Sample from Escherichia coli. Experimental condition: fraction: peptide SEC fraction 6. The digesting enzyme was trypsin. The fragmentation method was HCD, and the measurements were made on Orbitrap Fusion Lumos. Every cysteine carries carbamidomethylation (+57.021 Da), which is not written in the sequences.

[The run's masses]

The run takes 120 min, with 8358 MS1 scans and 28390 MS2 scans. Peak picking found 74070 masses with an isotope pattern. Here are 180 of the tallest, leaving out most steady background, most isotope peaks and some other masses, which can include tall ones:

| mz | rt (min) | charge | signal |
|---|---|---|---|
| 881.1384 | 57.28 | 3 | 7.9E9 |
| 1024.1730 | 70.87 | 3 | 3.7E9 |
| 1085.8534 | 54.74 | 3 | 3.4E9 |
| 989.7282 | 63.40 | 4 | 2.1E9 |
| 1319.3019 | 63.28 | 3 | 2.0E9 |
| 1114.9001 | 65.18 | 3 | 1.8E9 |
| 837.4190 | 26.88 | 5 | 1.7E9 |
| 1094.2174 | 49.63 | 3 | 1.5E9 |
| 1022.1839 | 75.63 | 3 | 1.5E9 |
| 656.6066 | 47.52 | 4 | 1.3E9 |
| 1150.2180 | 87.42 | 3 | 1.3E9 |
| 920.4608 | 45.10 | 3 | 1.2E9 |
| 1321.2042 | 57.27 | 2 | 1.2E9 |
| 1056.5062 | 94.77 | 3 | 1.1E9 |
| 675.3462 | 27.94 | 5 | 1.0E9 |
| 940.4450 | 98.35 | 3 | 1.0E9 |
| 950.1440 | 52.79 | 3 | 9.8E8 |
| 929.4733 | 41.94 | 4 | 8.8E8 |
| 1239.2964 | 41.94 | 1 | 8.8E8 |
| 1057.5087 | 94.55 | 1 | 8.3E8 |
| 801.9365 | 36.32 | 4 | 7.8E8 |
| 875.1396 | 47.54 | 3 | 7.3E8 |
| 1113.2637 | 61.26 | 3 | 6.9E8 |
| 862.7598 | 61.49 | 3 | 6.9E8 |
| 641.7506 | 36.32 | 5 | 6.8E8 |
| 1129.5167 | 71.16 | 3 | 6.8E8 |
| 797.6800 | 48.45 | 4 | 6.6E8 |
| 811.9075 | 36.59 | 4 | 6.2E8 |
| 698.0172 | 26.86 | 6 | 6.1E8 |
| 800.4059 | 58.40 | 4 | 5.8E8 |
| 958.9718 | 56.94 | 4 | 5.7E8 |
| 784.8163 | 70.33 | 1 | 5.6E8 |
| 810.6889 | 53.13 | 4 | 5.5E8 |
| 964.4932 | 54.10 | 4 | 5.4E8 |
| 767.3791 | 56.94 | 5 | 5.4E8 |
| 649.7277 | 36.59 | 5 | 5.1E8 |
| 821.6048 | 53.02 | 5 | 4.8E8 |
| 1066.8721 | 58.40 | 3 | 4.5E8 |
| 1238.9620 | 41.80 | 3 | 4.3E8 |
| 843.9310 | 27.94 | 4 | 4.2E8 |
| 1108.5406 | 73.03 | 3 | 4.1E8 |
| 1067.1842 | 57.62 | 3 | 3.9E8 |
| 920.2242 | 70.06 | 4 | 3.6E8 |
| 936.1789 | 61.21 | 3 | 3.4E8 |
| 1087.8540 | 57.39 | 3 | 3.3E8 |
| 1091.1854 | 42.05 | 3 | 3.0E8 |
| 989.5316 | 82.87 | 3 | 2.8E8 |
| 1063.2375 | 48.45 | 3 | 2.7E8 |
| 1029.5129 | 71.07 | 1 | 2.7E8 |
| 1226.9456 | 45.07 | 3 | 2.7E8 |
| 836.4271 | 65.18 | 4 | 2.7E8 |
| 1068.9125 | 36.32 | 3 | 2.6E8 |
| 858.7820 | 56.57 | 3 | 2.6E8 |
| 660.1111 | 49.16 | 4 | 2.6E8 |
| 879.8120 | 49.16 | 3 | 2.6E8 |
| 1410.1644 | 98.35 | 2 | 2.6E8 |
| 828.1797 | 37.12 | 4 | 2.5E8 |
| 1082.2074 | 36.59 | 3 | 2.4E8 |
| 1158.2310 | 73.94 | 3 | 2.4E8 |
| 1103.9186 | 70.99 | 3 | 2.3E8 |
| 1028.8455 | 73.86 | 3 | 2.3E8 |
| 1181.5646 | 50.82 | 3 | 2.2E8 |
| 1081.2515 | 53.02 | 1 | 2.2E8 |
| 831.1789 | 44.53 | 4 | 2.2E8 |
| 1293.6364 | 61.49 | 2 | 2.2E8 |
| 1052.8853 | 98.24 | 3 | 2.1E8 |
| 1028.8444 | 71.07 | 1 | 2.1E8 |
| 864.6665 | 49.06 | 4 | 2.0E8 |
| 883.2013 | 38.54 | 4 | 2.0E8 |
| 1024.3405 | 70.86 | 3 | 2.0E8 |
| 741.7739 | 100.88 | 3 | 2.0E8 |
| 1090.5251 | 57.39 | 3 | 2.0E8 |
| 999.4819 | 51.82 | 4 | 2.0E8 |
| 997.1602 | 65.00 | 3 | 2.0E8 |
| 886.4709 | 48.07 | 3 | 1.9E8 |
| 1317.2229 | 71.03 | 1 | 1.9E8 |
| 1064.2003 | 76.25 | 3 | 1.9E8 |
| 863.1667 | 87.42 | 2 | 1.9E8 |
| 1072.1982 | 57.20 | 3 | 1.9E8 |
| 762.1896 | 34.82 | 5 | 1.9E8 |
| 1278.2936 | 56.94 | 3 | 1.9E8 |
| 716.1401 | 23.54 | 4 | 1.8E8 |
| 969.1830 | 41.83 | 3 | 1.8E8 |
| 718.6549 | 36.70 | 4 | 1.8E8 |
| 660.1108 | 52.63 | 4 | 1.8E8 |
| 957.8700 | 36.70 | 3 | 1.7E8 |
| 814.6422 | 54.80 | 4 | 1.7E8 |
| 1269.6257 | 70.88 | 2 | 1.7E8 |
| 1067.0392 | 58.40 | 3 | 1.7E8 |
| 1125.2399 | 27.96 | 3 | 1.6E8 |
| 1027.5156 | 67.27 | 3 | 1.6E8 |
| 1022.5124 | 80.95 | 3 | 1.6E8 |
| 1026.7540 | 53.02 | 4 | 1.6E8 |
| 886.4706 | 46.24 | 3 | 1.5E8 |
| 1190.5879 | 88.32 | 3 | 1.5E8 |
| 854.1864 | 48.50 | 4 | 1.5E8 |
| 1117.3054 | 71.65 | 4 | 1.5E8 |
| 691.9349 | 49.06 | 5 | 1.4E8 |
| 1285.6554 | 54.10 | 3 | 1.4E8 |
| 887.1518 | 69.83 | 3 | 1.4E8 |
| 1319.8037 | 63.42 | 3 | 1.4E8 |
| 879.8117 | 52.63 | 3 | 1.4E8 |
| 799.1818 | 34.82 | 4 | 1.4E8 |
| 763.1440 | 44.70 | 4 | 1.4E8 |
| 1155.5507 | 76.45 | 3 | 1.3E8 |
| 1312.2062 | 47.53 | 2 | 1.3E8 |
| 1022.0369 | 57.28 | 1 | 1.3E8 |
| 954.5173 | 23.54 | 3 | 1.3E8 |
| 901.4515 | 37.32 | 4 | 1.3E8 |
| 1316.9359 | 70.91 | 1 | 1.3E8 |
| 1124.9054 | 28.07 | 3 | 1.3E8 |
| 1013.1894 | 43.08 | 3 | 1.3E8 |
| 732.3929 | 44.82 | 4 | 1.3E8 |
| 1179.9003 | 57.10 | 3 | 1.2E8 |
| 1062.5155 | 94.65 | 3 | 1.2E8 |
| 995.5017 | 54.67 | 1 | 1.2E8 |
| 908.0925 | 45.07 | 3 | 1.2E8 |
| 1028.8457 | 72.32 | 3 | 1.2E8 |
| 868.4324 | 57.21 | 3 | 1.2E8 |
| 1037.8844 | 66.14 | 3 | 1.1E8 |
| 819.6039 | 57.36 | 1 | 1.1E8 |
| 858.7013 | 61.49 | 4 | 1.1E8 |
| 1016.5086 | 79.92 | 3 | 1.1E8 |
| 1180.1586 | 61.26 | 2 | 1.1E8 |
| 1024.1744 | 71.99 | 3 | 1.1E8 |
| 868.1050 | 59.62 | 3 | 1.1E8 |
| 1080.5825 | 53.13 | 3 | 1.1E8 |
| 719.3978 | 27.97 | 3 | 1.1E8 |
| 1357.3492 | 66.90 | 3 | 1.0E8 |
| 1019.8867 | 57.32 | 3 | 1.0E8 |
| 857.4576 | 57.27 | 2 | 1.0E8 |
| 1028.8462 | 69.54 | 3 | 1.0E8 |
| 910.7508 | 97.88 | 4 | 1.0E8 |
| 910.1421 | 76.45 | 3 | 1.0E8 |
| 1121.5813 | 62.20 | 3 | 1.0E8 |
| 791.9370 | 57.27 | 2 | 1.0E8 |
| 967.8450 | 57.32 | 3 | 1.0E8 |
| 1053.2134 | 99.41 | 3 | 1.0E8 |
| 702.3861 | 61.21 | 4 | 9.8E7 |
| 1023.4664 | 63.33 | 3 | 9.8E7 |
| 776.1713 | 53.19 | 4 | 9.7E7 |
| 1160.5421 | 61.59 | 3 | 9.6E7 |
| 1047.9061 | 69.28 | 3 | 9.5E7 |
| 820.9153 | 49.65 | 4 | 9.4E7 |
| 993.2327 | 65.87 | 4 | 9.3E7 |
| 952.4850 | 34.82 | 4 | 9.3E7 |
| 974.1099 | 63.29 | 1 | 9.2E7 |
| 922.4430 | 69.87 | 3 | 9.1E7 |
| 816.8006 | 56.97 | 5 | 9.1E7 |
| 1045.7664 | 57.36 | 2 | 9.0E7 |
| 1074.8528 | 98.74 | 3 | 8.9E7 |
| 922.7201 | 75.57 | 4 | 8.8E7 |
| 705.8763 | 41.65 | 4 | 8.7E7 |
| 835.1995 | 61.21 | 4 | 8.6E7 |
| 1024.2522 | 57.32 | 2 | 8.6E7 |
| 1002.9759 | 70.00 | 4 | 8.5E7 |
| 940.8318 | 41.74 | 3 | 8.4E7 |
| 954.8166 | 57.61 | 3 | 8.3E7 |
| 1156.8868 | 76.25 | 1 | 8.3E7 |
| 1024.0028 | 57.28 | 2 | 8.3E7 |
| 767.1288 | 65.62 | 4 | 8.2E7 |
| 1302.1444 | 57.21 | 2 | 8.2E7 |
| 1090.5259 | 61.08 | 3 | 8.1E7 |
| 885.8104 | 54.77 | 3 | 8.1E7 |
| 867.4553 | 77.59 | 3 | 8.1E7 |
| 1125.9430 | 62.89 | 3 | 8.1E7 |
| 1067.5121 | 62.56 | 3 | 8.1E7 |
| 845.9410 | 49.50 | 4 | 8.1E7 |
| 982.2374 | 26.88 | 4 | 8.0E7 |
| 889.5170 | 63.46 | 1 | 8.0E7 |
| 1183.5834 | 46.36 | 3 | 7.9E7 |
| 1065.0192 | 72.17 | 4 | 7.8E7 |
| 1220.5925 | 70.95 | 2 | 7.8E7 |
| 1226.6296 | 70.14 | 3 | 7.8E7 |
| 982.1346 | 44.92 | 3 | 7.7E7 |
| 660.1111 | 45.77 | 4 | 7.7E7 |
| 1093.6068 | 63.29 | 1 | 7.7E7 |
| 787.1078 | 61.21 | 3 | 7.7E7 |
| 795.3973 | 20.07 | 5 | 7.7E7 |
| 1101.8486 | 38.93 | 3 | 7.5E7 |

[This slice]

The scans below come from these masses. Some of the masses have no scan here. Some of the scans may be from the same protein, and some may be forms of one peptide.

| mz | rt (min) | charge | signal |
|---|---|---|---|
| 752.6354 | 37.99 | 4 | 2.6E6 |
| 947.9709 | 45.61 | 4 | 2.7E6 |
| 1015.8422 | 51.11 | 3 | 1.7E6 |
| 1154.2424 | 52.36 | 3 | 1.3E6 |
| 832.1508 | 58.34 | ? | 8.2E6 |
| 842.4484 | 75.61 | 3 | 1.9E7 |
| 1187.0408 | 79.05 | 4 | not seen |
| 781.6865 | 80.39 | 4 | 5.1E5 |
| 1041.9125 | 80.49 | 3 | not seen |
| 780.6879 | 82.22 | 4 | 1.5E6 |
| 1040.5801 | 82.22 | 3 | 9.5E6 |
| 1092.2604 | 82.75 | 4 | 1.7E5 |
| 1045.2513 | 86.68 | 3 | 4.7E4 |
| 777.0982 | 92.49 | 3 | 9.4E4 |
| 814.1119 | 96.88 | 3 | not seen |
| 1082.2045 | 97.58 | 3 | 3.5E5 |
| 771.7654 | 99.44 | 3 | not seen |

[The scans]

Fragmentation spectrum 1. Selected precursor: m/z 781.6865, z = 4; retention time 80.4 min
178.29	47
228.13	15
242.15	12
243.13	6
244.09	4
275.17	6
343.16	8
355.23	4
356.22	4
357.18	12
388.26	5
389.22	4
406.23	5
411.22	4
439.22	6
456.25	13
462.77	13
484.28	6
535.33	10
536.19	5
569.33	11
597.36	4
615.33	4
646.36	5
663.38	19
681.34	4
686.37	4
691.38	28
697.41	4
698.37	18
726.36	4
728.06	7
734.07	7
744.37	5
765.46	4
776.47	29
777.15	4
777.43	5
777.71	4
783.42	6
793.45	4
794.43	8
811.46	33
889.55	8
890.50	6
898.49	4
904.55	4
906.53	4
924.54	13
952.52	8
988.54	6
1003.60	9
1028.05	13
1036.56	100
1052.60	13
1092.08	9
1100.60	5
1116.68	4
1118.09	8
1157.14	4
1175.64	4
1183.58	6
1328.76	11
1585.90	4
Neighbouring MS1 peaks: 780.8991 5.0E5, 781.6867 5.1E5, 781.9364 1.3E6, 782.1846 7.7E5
Interpreted peaks:
mz,ion
228.13,b2
242.15,internal LQ
243.13,internal IE
244.09,internal NE
275.17,y2
343.16,internal NEV
355.23,internal LLQ
356.22,internal IEL
357.18,b3
388.26,y3
389.22,internal LQF
439.22,b4-NH3
456.25,b4
484.28,internal ELLQ
535.33,y4
569.33,b5
615.33,internal PAW(+3.99)QK
646.36,y5-NH3
663.38,y5
681.34,b6-NH3
691.38,y17^3+
698.37,b6
734.07,y18^3+
744.37,internal PAW(+3.99)QKE
776.47,y6
777.43,precursor-NH3^4+
793.45,y13^2+
794.43,b7-NH3
811.46,b7
889.55,y7
898.49,b15^2+
906.53,b8-H2O
924.54,b8
952.52,y15^2+
1003.60,y8
1028.05,y17-NH3^2+
1036.56,y17^2+
1052.60,b9
1092.08,y18-NH3^2+
1100.60,y18^2+
1116.68,y9
1118.09,b19^2+
1157.14,y19^2+
1328.76,y11
1585.90,y13
Ranked matches:
1) LNEVIELLQPAW(+3.99)QKEPDLNLLQFLQK: probable, 85%

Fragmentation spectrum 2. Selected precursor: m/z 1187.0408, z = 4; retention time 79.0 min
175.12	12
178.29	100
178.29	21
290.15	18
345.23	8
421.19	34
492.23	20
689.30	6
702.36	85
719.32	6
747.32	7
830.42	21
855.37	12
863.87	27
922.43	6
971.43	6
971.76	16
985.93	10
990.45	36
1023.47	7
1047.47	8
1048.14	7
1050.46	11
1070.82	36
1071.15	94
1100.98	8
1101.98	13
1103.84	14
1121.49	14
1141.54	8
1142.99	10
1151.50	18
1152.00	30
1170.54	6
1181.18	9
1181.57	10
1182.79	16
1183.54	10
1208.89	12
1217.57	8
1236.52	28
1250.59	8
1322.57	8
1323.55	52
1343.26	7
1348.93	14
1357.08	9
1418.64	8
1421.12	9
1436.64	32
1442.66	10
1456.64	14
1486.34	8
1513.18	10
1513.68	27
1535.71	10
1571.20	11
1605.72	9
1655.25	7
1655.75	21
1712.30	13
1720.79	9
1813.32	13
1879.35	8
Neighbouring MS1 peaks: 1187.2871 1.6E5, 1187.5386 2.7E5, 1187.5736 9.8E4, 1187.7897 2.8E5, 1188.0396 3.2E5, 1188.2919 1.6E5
Interpreted peaks:
mz,ion
175.12,y1
290.15,y2
421.19,y3
492.23,y4
689.30,b10^2+
702.36,y6
830.42,y7
863.87,b13^2+
971.43,b24^3+
971.76,b24^3+ M+1
985.93,b15^2+
990.45,y8
1050.46,b16^2+
1070.82,b27^3+
1071.15,b27^3+ M+1
1100.98,b17^2+
1103.84,b28^3+
1121.49,y9
1141.54,b29^3+
1142.99,b18-NH3^2+
1151.50,b18^2+
1152.00,b18^2+ M+1
1170.54,b30^3+
1182.79,precursor-NH3^4+
1208.89,b31^3+
1217.57,b9
1236.52,y10
1323.55,y11
1357.08,b22^2+
1418.64,b36^3+
1421.12,b23^2+
1436.64,y12
1456.64,b24^2+
1513.18,b25^2+
1513.68,b25^2+ M+1
1535.71,y13
1605.72,b27^2+
1655.25,b28^2+
1655.75,b28^2+ M+1
1720.79,y15
Ranked matches:
1) HDREQYQLFCDSFPFETTPDQAQAINAVLSDMCQPLAMDR: confident, 99%

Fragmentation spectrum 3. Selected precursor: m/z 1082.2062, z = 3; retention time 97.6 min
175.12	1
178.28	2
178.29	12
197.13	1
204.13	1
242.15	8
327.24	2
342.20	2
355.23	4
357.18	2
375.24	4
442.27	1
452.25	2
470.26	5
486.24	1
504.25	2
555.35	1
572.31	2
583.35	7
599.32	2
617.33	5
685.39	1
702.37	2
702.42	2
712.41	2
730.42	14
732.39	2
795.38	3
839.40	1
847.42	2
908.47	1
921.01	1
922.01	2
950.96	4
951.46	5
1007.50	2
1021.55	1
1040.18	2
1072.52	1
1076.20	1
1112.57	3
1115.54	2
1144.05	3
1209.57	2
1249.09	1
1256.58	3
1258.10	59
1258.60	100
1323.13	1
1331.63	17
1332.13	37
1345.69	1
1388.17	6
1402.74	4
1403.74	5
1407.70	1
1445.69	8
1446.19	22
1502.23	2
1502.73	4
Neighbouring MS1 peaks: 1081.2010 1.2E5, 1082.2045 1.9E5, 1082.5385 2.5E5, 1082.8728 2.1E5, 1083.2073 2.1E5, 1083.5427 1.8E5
Interpreted peaks:
mz,ion
175.12,y1
242.15,b3
327.24,a4
342.20,internal LLD
355.23,b4
375.24,y3
442.27,a5
452.25,b5-H2O
470.26,b5
555.35,a6
583.35,b6
702.42,a7
712.41,b7-H2O
730.42,b7
732.39,y6
847.42,y7
950.96,y15^2+
951.46,y15^2+ M+1
1007.50,y16^2+
1076.20,precursor-H2O^3+
1115.54,y18^2+
1144.05,y19^2+
1209.57,y20^2+
1249.09,y21-H2O^2+
1256.58,y10
1258.10,y21^2+
1258.60,y21^2+ M+1
1323.13,y22-NH3^2+
1331.63,y22^2+
1332.13,y22^2+ M+1
1388.17,y23^2+
1445.69,y24^2+
1446.19,y24^2+ M+1
1502.23,y25^2+
1502.73,y25^2+ M+1
Ranked matches:
1) GALLDLFPMGSELPYRLDFFDDEIDSLR: confident, 99%

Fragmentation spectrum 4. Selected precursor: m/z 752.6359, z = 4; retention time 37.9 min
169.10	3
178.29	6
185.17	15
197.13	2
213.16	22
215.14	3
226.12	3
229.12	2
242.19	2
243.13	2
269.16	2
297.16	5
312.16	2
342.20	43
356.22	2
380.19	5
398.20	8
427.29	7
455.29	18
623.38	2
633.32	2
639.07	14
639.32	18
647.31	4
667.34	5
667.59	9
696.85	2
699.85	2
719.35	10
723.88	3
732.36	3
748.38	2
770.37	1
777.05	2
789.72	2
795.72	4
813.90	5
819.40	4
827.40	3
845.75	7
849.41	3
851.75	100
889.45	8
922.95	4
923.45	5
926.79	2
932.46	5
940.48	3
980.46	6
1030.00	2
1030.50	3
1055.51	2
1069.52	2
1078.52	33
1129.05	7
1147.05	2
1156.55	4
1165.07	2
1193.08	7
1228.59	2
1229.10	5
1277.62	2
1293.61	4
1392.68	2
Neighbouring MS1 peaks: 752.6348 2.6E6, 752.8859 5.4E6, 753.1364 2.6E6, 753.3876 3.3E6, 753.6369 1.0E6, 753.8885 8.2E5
Interpreted peaks:
mz,ion
169.10,internal PA
185.17,a2
197.13,internal PV
213.16,b2
215.14,internal EL-CO
226.12,internal PAG
229.12,internal VE
243.13,internal EL
297.16,internal PAGA
312.16,internal PVD
342.20,b3
398.20,internal PAGAT
427.29,a4
455.29,b4
623.38,b6
633.32,y6
647.31,y12^2+
667.34,y26^4+
667.59,y26^4+ M+1
696.85,y13^2+
719.35,y20^3+
732.36,y14^2+
748.38,precursor-NH3^4+
770.37,y7
795.72,y23^3+
813.90,y15^2+
819.40,y24^3+
827.40,y8
849.41,y16^2+
851.75,y25^3+
889.45,y26^3+
922.95,y17^2+
923.45,y9-NH3
932.46,y27^3+
940.48,y9
980.46,y18^2+
1030.00,y19^2+
1030.50,y19^2+ M+1
1055.51,y10
1069.52,y20-H2O^2+
1078.52,y20^2+
1129.05,y21^2+
1156.55,y11
1193.08,y23^2+
1228.59,y24^2+
1229.10,y24^2+ M+1
1293.61,y12
1392.68,y13
Ranked matches:
1) IVELPAGATPVDFAYAVHTDIGHACVGAR: confident, 99%

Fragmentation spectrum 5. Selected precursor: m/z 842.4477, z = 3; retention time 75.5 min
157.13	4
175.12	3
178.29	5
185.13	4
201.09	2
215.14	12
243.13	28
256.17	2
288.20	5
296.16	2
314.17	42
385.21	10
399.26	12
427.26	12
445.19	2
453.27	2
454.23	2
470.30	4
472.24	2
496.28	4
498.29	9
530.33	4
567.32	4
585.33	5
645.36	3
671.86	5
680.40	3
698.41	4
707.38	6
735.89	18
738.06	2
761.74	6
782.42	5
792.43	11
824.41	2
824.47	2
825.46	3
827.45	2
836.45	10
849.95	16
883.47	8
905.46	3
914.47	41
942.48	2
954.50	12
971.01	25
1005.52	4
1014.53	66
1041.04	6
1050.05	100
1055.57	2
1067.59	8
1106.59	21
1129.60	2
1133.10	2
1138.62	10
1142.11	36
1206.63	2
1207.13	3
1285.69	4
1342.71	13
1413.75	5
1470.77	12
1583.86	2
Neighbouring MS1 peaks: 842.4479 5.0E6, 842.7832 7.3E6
Interpreted peaks:
mz,ion
157.13,internal AI-CO
175.12,y1
185.13,internal AI
201.09,internal EA
215.14,a2
243.13,b2
256.17,internal AIA
288.20,y2
296.16,b3-H2O
314.17,b3
385.21,internal EAIA
399.26,a4
427.26,b4
445.19,internal SLED
470.30,a5
498.29,b5
530.33,y4
567.32,b6-H2O
585.33,b6
645.36,y5
671.86,y12^2+
680.40,b7-H2O
698.41,b7
707.38,y13^2+
735.89,y14^2+
738.06,y21^3+
761.74,y22^3+
782.42,y6
792.43,y15^2+
827.45,b8
836.45,precursor-H2O^3+
849.95,y16^2+
883.47,y7
905.46,y17-H2O^2+
914.47,y17^2+
942.48,b9
954.50,y8
971.01,y18^2+
1005.52,y19-H2O^2+
1014.53,y19^2+
1041.04,y20-H2O^2+
1050.05,y20^2+
1055.57,b10
1067.59,y9
1106.59,y21^2+
1133.10,y22-H2O^2+
1138.62,y10
1142.11,y22^2+
1206.63,y23^2+
1207.13,y23^2+ M+1
1285.69,y11
1342.71,y12
1413.75,y13
1470.77,y14
1583.86,y15
Ranked matches:
1) LEAIASLEDLGAGFALATHDLEIR: confident, 99%

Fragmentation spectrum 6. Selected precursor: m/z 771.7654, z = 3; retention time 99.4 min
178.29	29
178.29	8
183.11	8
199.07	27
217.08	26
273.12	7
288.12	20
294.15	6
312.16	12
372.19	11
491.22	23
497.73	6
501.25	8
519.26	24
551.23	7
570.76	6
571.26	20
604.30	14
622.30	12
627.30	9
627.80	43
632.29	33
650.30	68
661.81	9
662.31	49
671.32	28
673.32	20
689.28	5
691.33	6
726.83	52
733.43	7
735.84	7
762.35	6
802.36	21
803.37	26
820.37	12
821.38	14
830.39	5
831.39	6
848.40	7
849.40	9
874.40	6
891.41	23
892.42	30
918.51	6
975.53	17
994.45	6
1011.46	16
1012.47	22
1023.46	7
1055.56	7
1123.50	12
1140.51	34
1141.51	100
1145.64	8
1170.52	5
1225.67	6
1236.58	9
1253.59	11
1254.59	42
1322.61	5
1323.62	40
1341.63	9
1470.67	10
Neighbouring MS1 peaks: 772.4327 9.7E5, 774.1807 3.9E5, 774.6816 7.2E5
Interpreted peaks:
mz,ion
733.43,y7
918.51,y9
975.53,y10
1055.56,b10
1145.64,y12
1225.67,b12
Ranked matches:
1) LATLDDLLAEIGLGNAMSVVVAK: probable, 90%

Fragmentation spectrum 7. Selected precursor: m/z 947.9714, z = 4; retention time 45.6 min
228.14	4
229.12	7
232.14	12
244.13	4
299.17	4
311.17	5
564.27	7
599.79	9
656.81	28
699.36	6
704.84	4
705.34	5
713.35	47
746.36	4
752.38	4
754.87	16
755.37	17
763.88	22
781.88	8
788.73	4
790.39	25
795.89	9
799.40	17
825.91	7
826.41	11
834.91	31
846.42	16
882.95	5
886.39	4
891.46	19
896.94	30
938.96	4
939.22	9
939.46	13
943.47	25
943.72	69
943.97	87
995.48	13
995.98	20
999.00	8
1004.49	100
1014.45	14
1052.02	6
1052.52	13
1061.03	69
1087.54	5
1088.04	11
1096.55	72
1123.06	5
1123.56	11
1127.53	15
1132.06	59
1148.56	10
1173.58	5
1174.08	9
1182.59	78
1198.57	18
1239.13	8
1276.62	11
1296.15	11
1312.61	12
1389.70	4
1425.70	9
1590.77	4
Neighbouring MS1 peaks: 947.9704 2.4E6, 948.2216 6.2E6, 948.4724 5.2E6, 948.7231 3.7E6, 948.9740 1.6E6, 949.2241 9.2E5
Interpreted peaks:
mz,ion
228.14,internal NL
229.12,b2
232.14,y2
244.13,internal KD
299.17,internal LAN
564.27,b10^2+
599.79,b11^2+
656.81,b12^2+
704.84,b13-NH3^2+
705.34,b13-NH3^2+ M+1
713.35,b13^2+
752.38,y13^2+
754.87,b14-H2O^2+
755.37,b14-H2O^2+ M+1
763.88,b14^2+
788.73,y22^3+
790.39,b15-H2O^2+
795.89,y14^2+
799.40,b15^2+
825.91,b16-H2O^2+
826.41,b16-H2O^2+ M+1
834.91,b16^2+
846.42,y15^2+
882.95,b17-NH3^2+
886.39,b7
891.46,b17^2+
896.94,y16^2+
939.46,b18-H2O^2+
943.47,precursor-H2O^4+
943.72,precursor-NH3^4+
943.97,precursor-NH3^4+ M+1
995.48,y18-H2O^2+
995.98,y18-NH3^2+
999.00,b19^2+
1004.49,y18^2+
1014.45,b9
1052.02,y19-H2O^2+
1052.52,y19-NH3^2+
1061.03,y19^2+
1087.54,y20-H2O^2+
1088.04,y20-NH3^2+
1096.55,y20^2+
1123.06,y21-H2O^2+
1123.56,y21-NH3^2+
1127.53,b10
1132.06,y21^2+
1148.56,y10
1173.58,y22-H2O^2+
1174.08,y22-NH3^2+
1182.59,y22^2+
1198.57,b11
1239.13,y23^2+
1276.62,y11
1296.15,y24^2+
1312.61,b12
1389.70,y12
1425.70,b13
1590.77,y14
Ranked matches:
1) VEMFNHQGALANLTAAINTTTSNIQSLNTEEKDGR: confident, 99%

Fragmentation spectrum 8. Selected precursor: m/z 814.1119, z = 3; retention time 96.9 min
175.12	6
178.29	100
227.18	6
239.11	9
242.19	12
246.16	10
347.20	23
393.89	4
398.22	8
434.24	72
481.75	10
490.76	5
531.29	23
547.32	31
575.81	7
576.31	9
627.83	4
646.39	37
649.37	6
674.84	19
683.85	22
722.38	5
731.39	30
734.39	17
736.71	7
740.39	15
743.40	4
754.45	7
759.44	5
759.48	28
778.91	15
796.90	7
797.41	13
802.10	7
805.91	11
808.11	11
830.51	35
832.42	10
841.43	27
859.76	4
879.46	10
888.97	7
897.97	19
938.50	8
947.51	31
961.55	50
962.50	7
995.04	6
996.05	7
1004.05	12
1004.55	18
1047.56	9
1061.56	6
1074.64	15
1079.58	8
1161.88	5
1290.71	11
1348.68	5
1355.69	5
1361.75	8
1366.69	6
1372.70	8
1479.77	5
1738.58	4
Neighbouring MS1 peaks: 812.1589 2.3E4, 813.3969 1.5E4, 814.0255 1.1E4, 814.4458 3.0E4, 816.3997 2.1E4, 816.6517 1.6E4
Interpreted peaks:
mz,ion
175.12,y1
239.11,b2
246.16,y2
347.20,y3
434.24,y4
481.75,b9-H2O^2+
490.76,b9^2+
531.29,b10-H2O^2+
547.32,y5
575.81,b11^2+
576.31,b11^2+ M+1
646.39,y6
649.37,b6
674.84,b13-H2O^2+
683.85,b13^2+
731.39,b14-H2O^2+
740.39,b14^2+
759.48,y7
796.90,b15-H2O^2+
797.41,b15-H2O^2+ M+1
805.91,b15^2+
808.11,precursor-H2O^3+
830.51,y8
832.42,b16-H2O^2+
841.43,b16^2+
879.46,b8
888.97,b17-H2O^2+
897.97,b17^2+
938.50,b18-H2O^2+
947.51,b18^2+
961.55,y9
962.50,b9-H2O
995.04,b19-H2O^2+
1004.05,b19^2+
1004.55,b19^2+ M+1
1047.56,b20^2+
1061.56,b10-H2O
1074.64,y10
1079.58,b10
1290.71,y12
1348.68,b13-H2O
1361.75,y13
1366.69,b13
1479.77,b14
Ranked matches:
1) HTPTVLTETVADTLMALVLSTAR: confident, 99%

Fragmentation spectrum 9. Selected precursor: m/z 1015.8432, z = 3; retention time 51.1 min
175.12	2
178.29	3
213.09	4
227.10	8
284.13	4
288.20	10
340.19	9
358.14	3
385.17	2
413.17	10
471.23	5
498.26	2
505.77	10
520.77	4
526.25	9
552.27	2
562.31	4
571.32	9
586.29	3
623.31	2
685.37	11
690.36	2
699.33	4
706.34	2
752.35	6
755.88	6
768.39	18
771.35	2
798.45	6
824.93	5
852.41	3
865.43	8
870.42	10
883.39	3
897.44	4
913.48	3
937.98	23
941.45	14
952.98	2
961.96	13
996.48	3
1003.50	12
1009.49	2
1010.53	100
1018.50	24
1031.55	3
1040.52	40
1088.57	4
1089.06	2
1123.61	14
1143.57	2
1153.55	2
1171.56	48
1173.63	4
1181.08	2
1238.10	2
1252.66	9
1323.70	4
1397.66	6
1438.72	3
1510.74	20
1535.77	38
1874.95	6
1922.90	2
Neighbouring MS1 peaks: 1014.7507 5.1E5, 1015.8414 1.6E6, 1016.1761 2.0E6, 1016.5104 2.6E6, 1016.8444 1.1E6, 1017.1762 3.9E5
Interpreted peaks:
mz,ion
175.12,y1
213.09,internal PD
227.10,internal PE
284.13,internal PDA
288.20,y2
340.19,internal PEL
358.14,internal MPE
413.17,internal PDAE
471.23,b9^2+
505.77,y9^2+
520.77,b10^2+
526.25,internal PDAEL
552.27,internal PELPD
562.31,y10^2+
571.32,y5
586.29,b11^2+
623.31,internal PELPDA
685.37,y6
699.33,b13^2+
755.88,b14^2+
768.39,y14^2+
771.35,b7
798.45,y7
824.93,y15^2+
852.41,b8-H2O
870.42,b8
897.44,b17^2+
913.48,y8
937.98,y17^2+
941.45,b9
961.96,b18^2+
1003.50,y18^2+
1009.49,b19-H2O^2+
1010.53,y9
1018.50,b19^2+
1040.52,b10
1123.61,y10
1143.57,a11
1153.55,b11-H2O
1171.56,b11
1181.08,b22^2+
1238.10,b23^2+
1252.66,y11
1323.70,y12
1397.66,b13
1438.72,y13
1510.74,b14
1535.77,y14
1874.95,y17
1922.90,b18
Ranked matches:
1) IHTSACTVAVMPELPDAELPDINPADLR: confident, 99%

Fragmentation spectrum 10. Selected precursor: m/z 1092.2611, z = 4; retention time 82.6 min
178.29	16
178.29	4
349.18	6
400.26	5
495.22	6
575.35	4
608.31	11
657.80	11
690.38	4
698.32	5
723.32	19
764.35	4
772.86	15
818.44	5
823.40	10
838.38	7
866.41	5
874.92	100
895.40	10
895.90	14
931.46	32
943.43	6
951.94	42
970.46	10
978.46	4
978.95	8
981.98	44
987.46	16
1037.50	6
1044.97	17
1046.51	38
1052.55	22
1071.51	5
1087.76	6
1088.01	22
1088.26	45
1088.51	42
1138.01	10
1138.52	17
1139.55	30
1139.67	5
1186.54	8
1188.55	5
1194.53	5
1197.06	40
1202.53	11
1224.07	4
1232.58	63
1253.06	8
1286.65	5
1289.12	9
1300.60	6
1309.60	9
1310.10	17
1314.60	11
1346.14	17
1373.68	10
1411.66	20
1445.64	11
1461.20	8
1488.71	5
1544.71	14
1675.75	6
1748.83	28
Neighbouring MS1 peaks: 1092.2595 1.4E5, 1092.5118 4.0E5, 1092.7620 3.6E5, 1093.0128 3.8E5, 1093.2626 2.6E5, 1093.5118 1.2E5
Interpreted peaks:
mz,ion
349.18,y3
495.22,b4
575.35,y5
608.31,b5
657.80,b11^2+
690.38,y6
723.32,b12^2+
772.86,b13^2+
818.44,y7
823.40,b7
838.38,b14^2+
866.41,y15-NH3^2+
874.92,y15^2+
895.40,b15^2+
895.90,b15^2+ M+1
931.46,y16^2+
943.43,b16-NH3^2+
951.94,b16^2+
970.46,b8
978.46,b17-H2O^2+
978.95,b17-NH3^2+
981.98,y17^2+
987.46,b17^2+
1037.50,y18-H2O^2+
1044.97,b18^2+
1046.51,y18^2+
1052.55,y9
1071.51,b9
1087.76,precursor-H2O^4+
1088.01,precursor-NH3^4+
1088.26,precursor-NH3^4+ M+1
1088.51,precursor-NH3^4+ M+2
1138.01,b19^2+
1138.52,b19^2+ M+1
1139.55,y19^2+
1186.54,b10
1188.55,y20-NH3^2+
1197.06,y20^2+
1202.53,b20^2+
1224.07,y21-NH3^2+
1232.58,y21^2+
1253.06,b21^2+
1286.65,y11
1289.12,y22^2+
1300.60,b22-H2O^2+
1309.60,b22^2+
1310.10,b22^2+ M+1
1314.60,b11
1346.14,y23^2+
1373.68,y12
1411.66,y24^2+
1445.64,b12
1461.20,y25^2+
1488.71,y13
1544.71,b13
1675.75,b14
1748.83,y15
Ranked matches:
1) LHDEISQFTDQMVMNLADWETLPYDSFSPHQDIISSR: confident, 99%

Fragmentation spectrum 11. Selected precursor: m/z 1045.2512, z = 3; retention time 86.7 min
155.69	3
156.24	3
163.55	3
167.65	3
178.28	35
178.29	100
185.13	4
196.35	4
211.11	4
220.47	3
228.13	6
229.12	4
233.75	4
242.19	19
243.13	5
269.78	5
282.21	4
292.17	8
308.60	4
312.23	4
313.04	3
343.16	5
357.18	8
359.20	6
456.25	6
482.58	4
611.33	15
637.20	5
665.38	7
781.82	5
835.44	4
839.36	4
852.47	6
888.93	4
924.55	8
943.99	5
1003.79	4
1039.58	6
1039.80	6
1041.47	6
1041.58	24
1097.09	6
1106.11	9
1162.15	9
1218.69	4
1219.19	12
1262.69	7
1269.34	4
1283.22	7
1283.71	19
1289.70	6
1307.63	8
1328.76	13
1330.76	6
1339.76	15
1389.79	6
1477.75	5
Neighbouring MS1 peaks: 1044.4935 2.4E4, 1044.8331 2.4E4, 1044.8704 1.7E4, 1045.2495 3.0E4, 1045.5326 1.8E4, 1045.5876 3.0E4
Interpreted peaks:
mz,ion
211.11,b2-NH3
228.13,b2
343.16,internal NEV
357.18,b3
456.25,b4
611.33,internal PAWQK
924.55,b8
1039.58,precursor-NH3^3+
1041.58,y17^2+
1097.09,y18-NH3^2+
1162.15,y19^2+
1218.69,y20^2+
1219.19,y20^2+ M+1
1283.22,y21^2+
1283.71,y21^2+ M+1
1328.76,y11
1330.76,y22-H2O^2+
1339.76,y22^2+
Ranked matches:
1) LNEVIELLQPAWQKE(+14.02)PDLNLLQFLQK: unlikely, 35%

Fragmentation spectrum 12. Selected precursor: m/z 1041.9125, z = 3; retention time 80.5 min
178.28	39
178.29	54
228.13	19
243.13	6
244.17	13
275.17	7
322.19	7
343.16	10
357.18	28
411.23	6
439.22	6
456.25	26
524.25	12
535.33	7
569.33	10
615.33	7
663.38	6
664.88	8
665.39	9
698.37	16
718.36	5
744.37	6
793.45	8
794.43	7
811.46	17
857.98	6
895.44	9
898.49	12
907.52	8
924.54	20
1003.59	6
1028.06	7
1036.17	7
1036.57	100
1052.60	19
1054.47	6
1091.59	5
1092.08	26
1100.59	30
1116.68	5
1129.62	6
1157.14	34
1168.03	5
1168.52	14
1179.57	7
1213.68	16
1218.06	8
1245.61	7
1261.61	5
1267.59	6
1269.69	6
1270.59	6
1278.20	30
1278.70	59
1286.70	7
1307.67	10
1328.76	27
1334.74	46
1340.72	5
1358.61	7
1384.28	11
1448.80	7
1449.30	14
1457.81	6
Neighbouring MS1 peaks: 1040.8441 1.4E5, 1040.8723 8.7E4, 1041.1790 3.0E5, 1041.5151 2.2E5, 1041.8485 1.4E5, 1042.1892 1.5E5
The same neutral mass as scan 1, at another charge and at about the same time. Shared peaks include that scan's y5, y8, y9, y11, y13^2+, y17^2+, y18^2+ and y19^2+.
Interpreted peaks:
mz,ion
228.13,b2
243.13,internal IE
275.17,y2
343.16,internal NEV
357.18,b3
439.22,b4-NH3
456.25,b4
535.33,y4
569.33,b5
615.33,internal PAW(+3.99)QK
663.38,y5
664.88,y11^2+
665.39,y11^2+ M+1
698.37,b6
744.37,internal PAW(+3.99)QKE
793.45,y13^2+
794.43,b7-NH3
811.46,b7
898.49,b15^2+
907.52,b8-NH3
924.54,b8
1003.59,y8
1028.06,y17-NH3^2+
1036.57,y17^2+
1052.60,b9
1091.59,y18-H2O^2+
1092.08,y18-NH3^2+
1100.59,y18^2+
1116.68,y9
1157.14,y19^2+
1213.68,y20^2+
1269.69,y21-NH3^2+
1278.20,y21^2+
1278.70,y21^2+ M+1
1328.76,y11
1334.74,y22^2+
1384.28,y23^2+
1448.80,y24^2+
1449.30,y24^2+ M+1
1457.81,y12
Ranked matches:
1) LNEVIELLQPAW(+3.99)QKEPDLNLLQFLQK: probable, 85%

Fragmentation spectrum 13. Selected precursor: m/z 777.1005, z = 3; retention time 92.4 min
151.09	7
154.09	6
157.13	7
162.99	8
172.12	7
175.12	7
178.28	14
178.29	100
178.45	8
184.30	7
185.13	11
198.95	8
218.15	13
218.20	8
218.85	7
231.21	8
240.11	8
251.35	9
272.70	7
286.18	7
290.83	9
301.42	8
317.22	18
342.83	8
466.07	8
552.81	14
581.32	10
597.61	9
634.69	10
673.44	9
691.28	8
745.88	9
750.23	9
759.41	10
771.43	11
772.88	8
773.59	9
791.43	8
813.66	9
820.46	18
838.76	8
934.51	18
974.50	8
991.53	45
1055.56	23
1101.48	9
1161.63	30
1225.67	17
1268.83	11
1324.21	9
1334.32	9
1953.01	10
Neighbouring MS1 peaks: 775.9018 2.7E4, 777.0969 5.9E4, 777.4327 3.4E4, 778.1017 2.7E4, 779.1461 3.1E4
Compared with scan 6, this peptide measures about 16.01 Da heavier. The peaks in common include scan 6's b10 and b12. Moved by the same mass: that scan's y9 to 934.51, y10 to 991.53, y12 to 1161.63.
Interpreted peaks:
mz,ion
157.13,a2
185.13,b2
218.15,y2
286.18,b3
317.22,y3
552.81,y11^2+
581.32,y12^2+
820.46,y8
934.51,y9
974.50,y10-NH3
991.53,y10
1055.56,b10
1161.63,y12
1225.67,b12
Ranked matches:
1) LATLDDLLAEIGLGNAM(+15.99)SVVVAK: probable, 90%

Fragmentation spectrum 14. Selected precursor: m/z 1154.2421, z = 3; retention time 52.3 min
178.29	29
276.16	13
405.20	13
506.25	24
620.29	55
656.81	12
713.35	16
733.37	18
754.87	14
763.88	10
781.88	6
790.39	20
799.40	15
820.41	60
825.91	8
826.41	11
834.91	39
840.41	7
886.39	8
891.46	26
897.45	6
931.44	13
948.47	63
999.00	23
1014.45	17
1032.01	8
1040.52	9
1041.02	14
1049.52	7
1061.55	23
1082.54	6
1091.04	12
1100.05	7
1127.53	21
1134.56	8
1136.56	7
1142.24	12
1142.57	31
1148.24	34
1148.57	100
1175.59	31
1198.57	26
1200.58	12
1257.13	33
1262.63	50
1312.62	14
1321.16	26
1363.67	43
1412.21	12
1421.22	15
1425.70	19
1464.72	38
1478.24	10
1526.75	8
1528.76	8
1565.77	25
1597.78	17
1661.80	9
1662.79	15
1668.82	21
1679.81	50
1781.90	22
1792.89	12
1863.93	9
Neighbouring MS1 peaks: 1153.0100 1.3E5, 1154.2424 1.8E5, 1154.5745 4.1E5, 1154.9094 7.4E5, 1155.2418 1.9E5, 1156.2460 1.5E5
Compared with scan 7, the neutral mass is about 328.15 Da lighter. Recurring here: that scan's b12^2+, b13, b13^2+, b14^2+, b15^2+, b16^2+, b17^2+ and b19^2+. Moved by the same mass, divided by the ion's charge: that scan's y10 to 820.41 (y7 here), y11 to 948.47 (y8 here), y12 to 1061.55 (y9 here), y14 to 1262.63 (y11 here), y18^2+ to 840.41 (y15^2+ here).
Interpreted peaks:
mz,ion
276.16,y2
405.20,y3
506.25,y4
620.29,y5
656.81,b12^2+
713.35,b13^2+
733.37,y6
754.87,b14-H2O^2+
763.88,b14^2+
790.39,b15-H2O^2+
799.40,b15^2+
820.41,y7
825.91,b16-H2O^2+
826.41,b16-NH3^2+
834.91,b16^2+
840.41,y15^2+
886.39,b7
891.46,b17^2+
931.44,y8-NH3
948.47,y8
999.00,b19^2+
1014.45,b9
1040.52,b20-H2O^2+
1041.02,b20-NH3^2+
1049.52,b20^2+
1061.55,y9
1091.04,b21-H2O^2+
1100.05,b21^2+
1127.53,b10
1134.56,b22-H2O^2+
1148.24,precursor-H2O^3+
1148.57,precursor-NH3^3+
1175.59,y10
1198.57,b11
1200.58,b23^2+
1257.13,b24^2+
1262.63,y11
1312.62,b12
1321.16,b25^2+
1363.67,y12
1412.21,b27-H2O^2+
1421.22,b27^2+
1425.70,b13
1464.72,y13
1478.24,b28^2+
1526.75,b14
1528.76,b29^2+
1565.77,y14
1597.78,b15
1661.80,y15-H2O
1662.79,y15-NH3
1668.82,b16
1679.81,y15
1781.90,b17
1792.89,y16
1863.93,y17
Ranked matches:
1) VEMFNHQGALANLTAAINTTTSNIQSLNTEEK: confident, 99%

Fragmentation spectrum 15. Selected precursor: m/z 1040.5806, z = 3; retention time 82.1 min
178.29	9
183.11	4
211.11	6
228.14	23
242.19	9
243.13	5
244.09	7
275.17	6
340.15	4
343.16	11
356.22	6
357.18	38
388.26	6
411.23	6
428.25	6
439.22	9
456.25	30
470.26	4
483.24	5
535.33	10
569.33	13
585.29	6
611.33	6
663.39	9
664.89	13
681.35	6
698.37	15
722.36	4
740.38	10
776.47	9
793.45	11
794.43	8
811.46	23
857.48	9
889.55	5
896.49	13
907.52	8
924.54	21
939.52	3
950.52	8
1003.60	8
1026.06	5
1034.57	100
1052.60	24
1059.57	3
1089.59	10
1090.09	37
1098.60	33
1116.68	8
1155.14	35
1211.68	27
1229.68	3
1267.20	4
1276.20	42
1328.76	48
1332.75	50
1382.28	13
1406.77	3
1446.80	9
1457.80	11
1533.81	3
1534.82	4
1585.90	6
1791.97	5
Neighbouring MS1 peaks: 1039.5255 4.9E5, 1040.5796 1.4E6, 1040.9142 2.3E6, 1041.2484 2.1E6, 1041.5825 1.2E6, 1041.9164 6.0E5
Relative to scan 12, the neutral mass is about 4.00 Da lighter. The peaks in common include that scan's y4, y5, y8, y9, y11, y11^2+, y12 and y13^2+. Shifted by that mass, divided by the ion's charge: scan 12's b15^2+ to 896.49, y17^2+ to 1034.57, y18^2+ to 1098.60, y19^2+ to 1155.14, y20^2+ to 1211.68.
Interpreted peaks:
mz,ion
211.11,b2-NH3
228.14,b2
243.13,internal IE
244.09,internal NE
275.17,y2
340.15,b3-NH3
343.16,internal NEV
356.22,internal IEL
357.18,b3
388.26,y3
428.25,a4
439.22,b4-NH3
456.25,b4
483.24,internal QPAW
535.33,y4
569.33,b5
611.33,internal PAWQK
663.39,y5
664.89,y11^2+
681.35,b6-NH3
698.37,b6
740.38,internal PAWQKE
776.47,y6
793.45,y13^2+
794.43,b7-NH3
811.46,b7
857.48,y14^2+
889.55,y7
896.49,b15^2+
907.52,b8-NH3
924.54,b8
950.52,y15^2+
1003.60,y8
1026.06,y17-NH3^2+
1034.57,y17^2+
1052.60,b9
1089.59,y18-H2O^2+
1090.09,y18-NH3^2+
1098.60,y18^2+
1116.68,y9
1155.14,y19^2+
1211.68,y20^2+
1267.20,y21-H2O^2+
1276.20,y21^2+
1328.76,y11
1332.75,y22^2+
1382.28,y23^2+
1406.77,b12
1446.80,y24^2+
1457.80,y12
1534.82,b13
1585.90,y13
1791.97,b15
Ranked matches:
1) LNEVIELLQPAWQKEPDLNLLQFLQK: confident, 99%

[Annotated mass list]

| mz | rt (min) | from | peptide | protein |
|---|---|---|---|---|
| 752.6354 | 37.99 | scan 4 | IVELPAGATPVDFAYAVHTDIGHACVGAR | spoT |
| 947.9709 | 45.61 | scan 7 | VEMFNHQGALANLTAAINTTTSNIQSLNTEEKDGR | spoT |
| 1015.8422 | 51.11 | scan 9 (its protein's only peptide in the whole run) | IHTSACTVAVMPELPDAELPDINPADLR | prfA (rests on one peptide) |
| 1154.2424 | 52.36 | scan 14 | VEMFNHQGALANLTAAINTTTSNIQSLNTEEK | spoT |
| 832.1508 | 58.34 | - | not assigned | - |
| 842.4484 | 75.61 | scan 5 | LEAIASLEDLGAGFALATHDLEIR | mfd |
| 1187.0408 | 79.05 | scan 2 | HDREQYQLFCDSFPFETTPDQAQAINAVLSDMCQPLAMDR | mfd |
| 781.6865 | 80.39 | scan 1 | LNEVIELLQPAW(+3.99)QKEPDLNLLQFLQK | yihD |
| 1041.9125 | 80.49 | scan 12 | LNEVIELLQPAW(+3.99)QKEPDLNLLQFLQK | yihD |
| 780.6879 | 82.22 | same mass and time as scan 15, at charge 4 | LNEVIELLQPAWQKEPDLNLLQFLQK | yihD |
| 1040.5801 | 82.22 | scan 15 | LNEVIELLQPAWQKEPDLNLLQFLQK | yihD |
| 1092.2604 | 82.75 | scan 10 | LHDEISQFTDQMVMNLADWETLPYDSFSPHQDIISSR | mfd |
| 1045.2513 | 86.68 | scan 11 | LNEVIELLQPAWQKE(+14.02)PDLNLLQFLQK (only a guess) | yihD, if the peptide is right |
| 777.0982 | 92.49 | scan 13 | LATLDDLLAEIGLGNAM(+15.99)SVVVAK | spoT |
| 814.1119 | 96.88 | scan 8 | HTPTVLTETVADTLMALVLSTAR | tkrA (or a close relative) |
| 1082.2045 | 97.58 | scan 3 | GALLDLFPMGSELPYRLDFFDDEIDSLR | mfd |
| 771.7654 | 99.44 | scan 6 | LATLDDLLAEIGLGNAMSVVVAK | spoT |

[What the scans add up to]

- Scans 2, 3, 5 and 10: 4 peptides of Transcription-repair-coupling factor (mfd, P30958). These scans cover residues 55-91, 166-193, 585-624 and 930-953 of its 1148 residues.
- Scans 4, 6, 7, 13 and 14: 4 peptides of Guanosine-3',5'-bis(diphosphate) 3'-pyrophosphohydrolase (spoT, P0AG25). These scans cover residues 397-425, 517-539 and 631-665 of its 702 residues.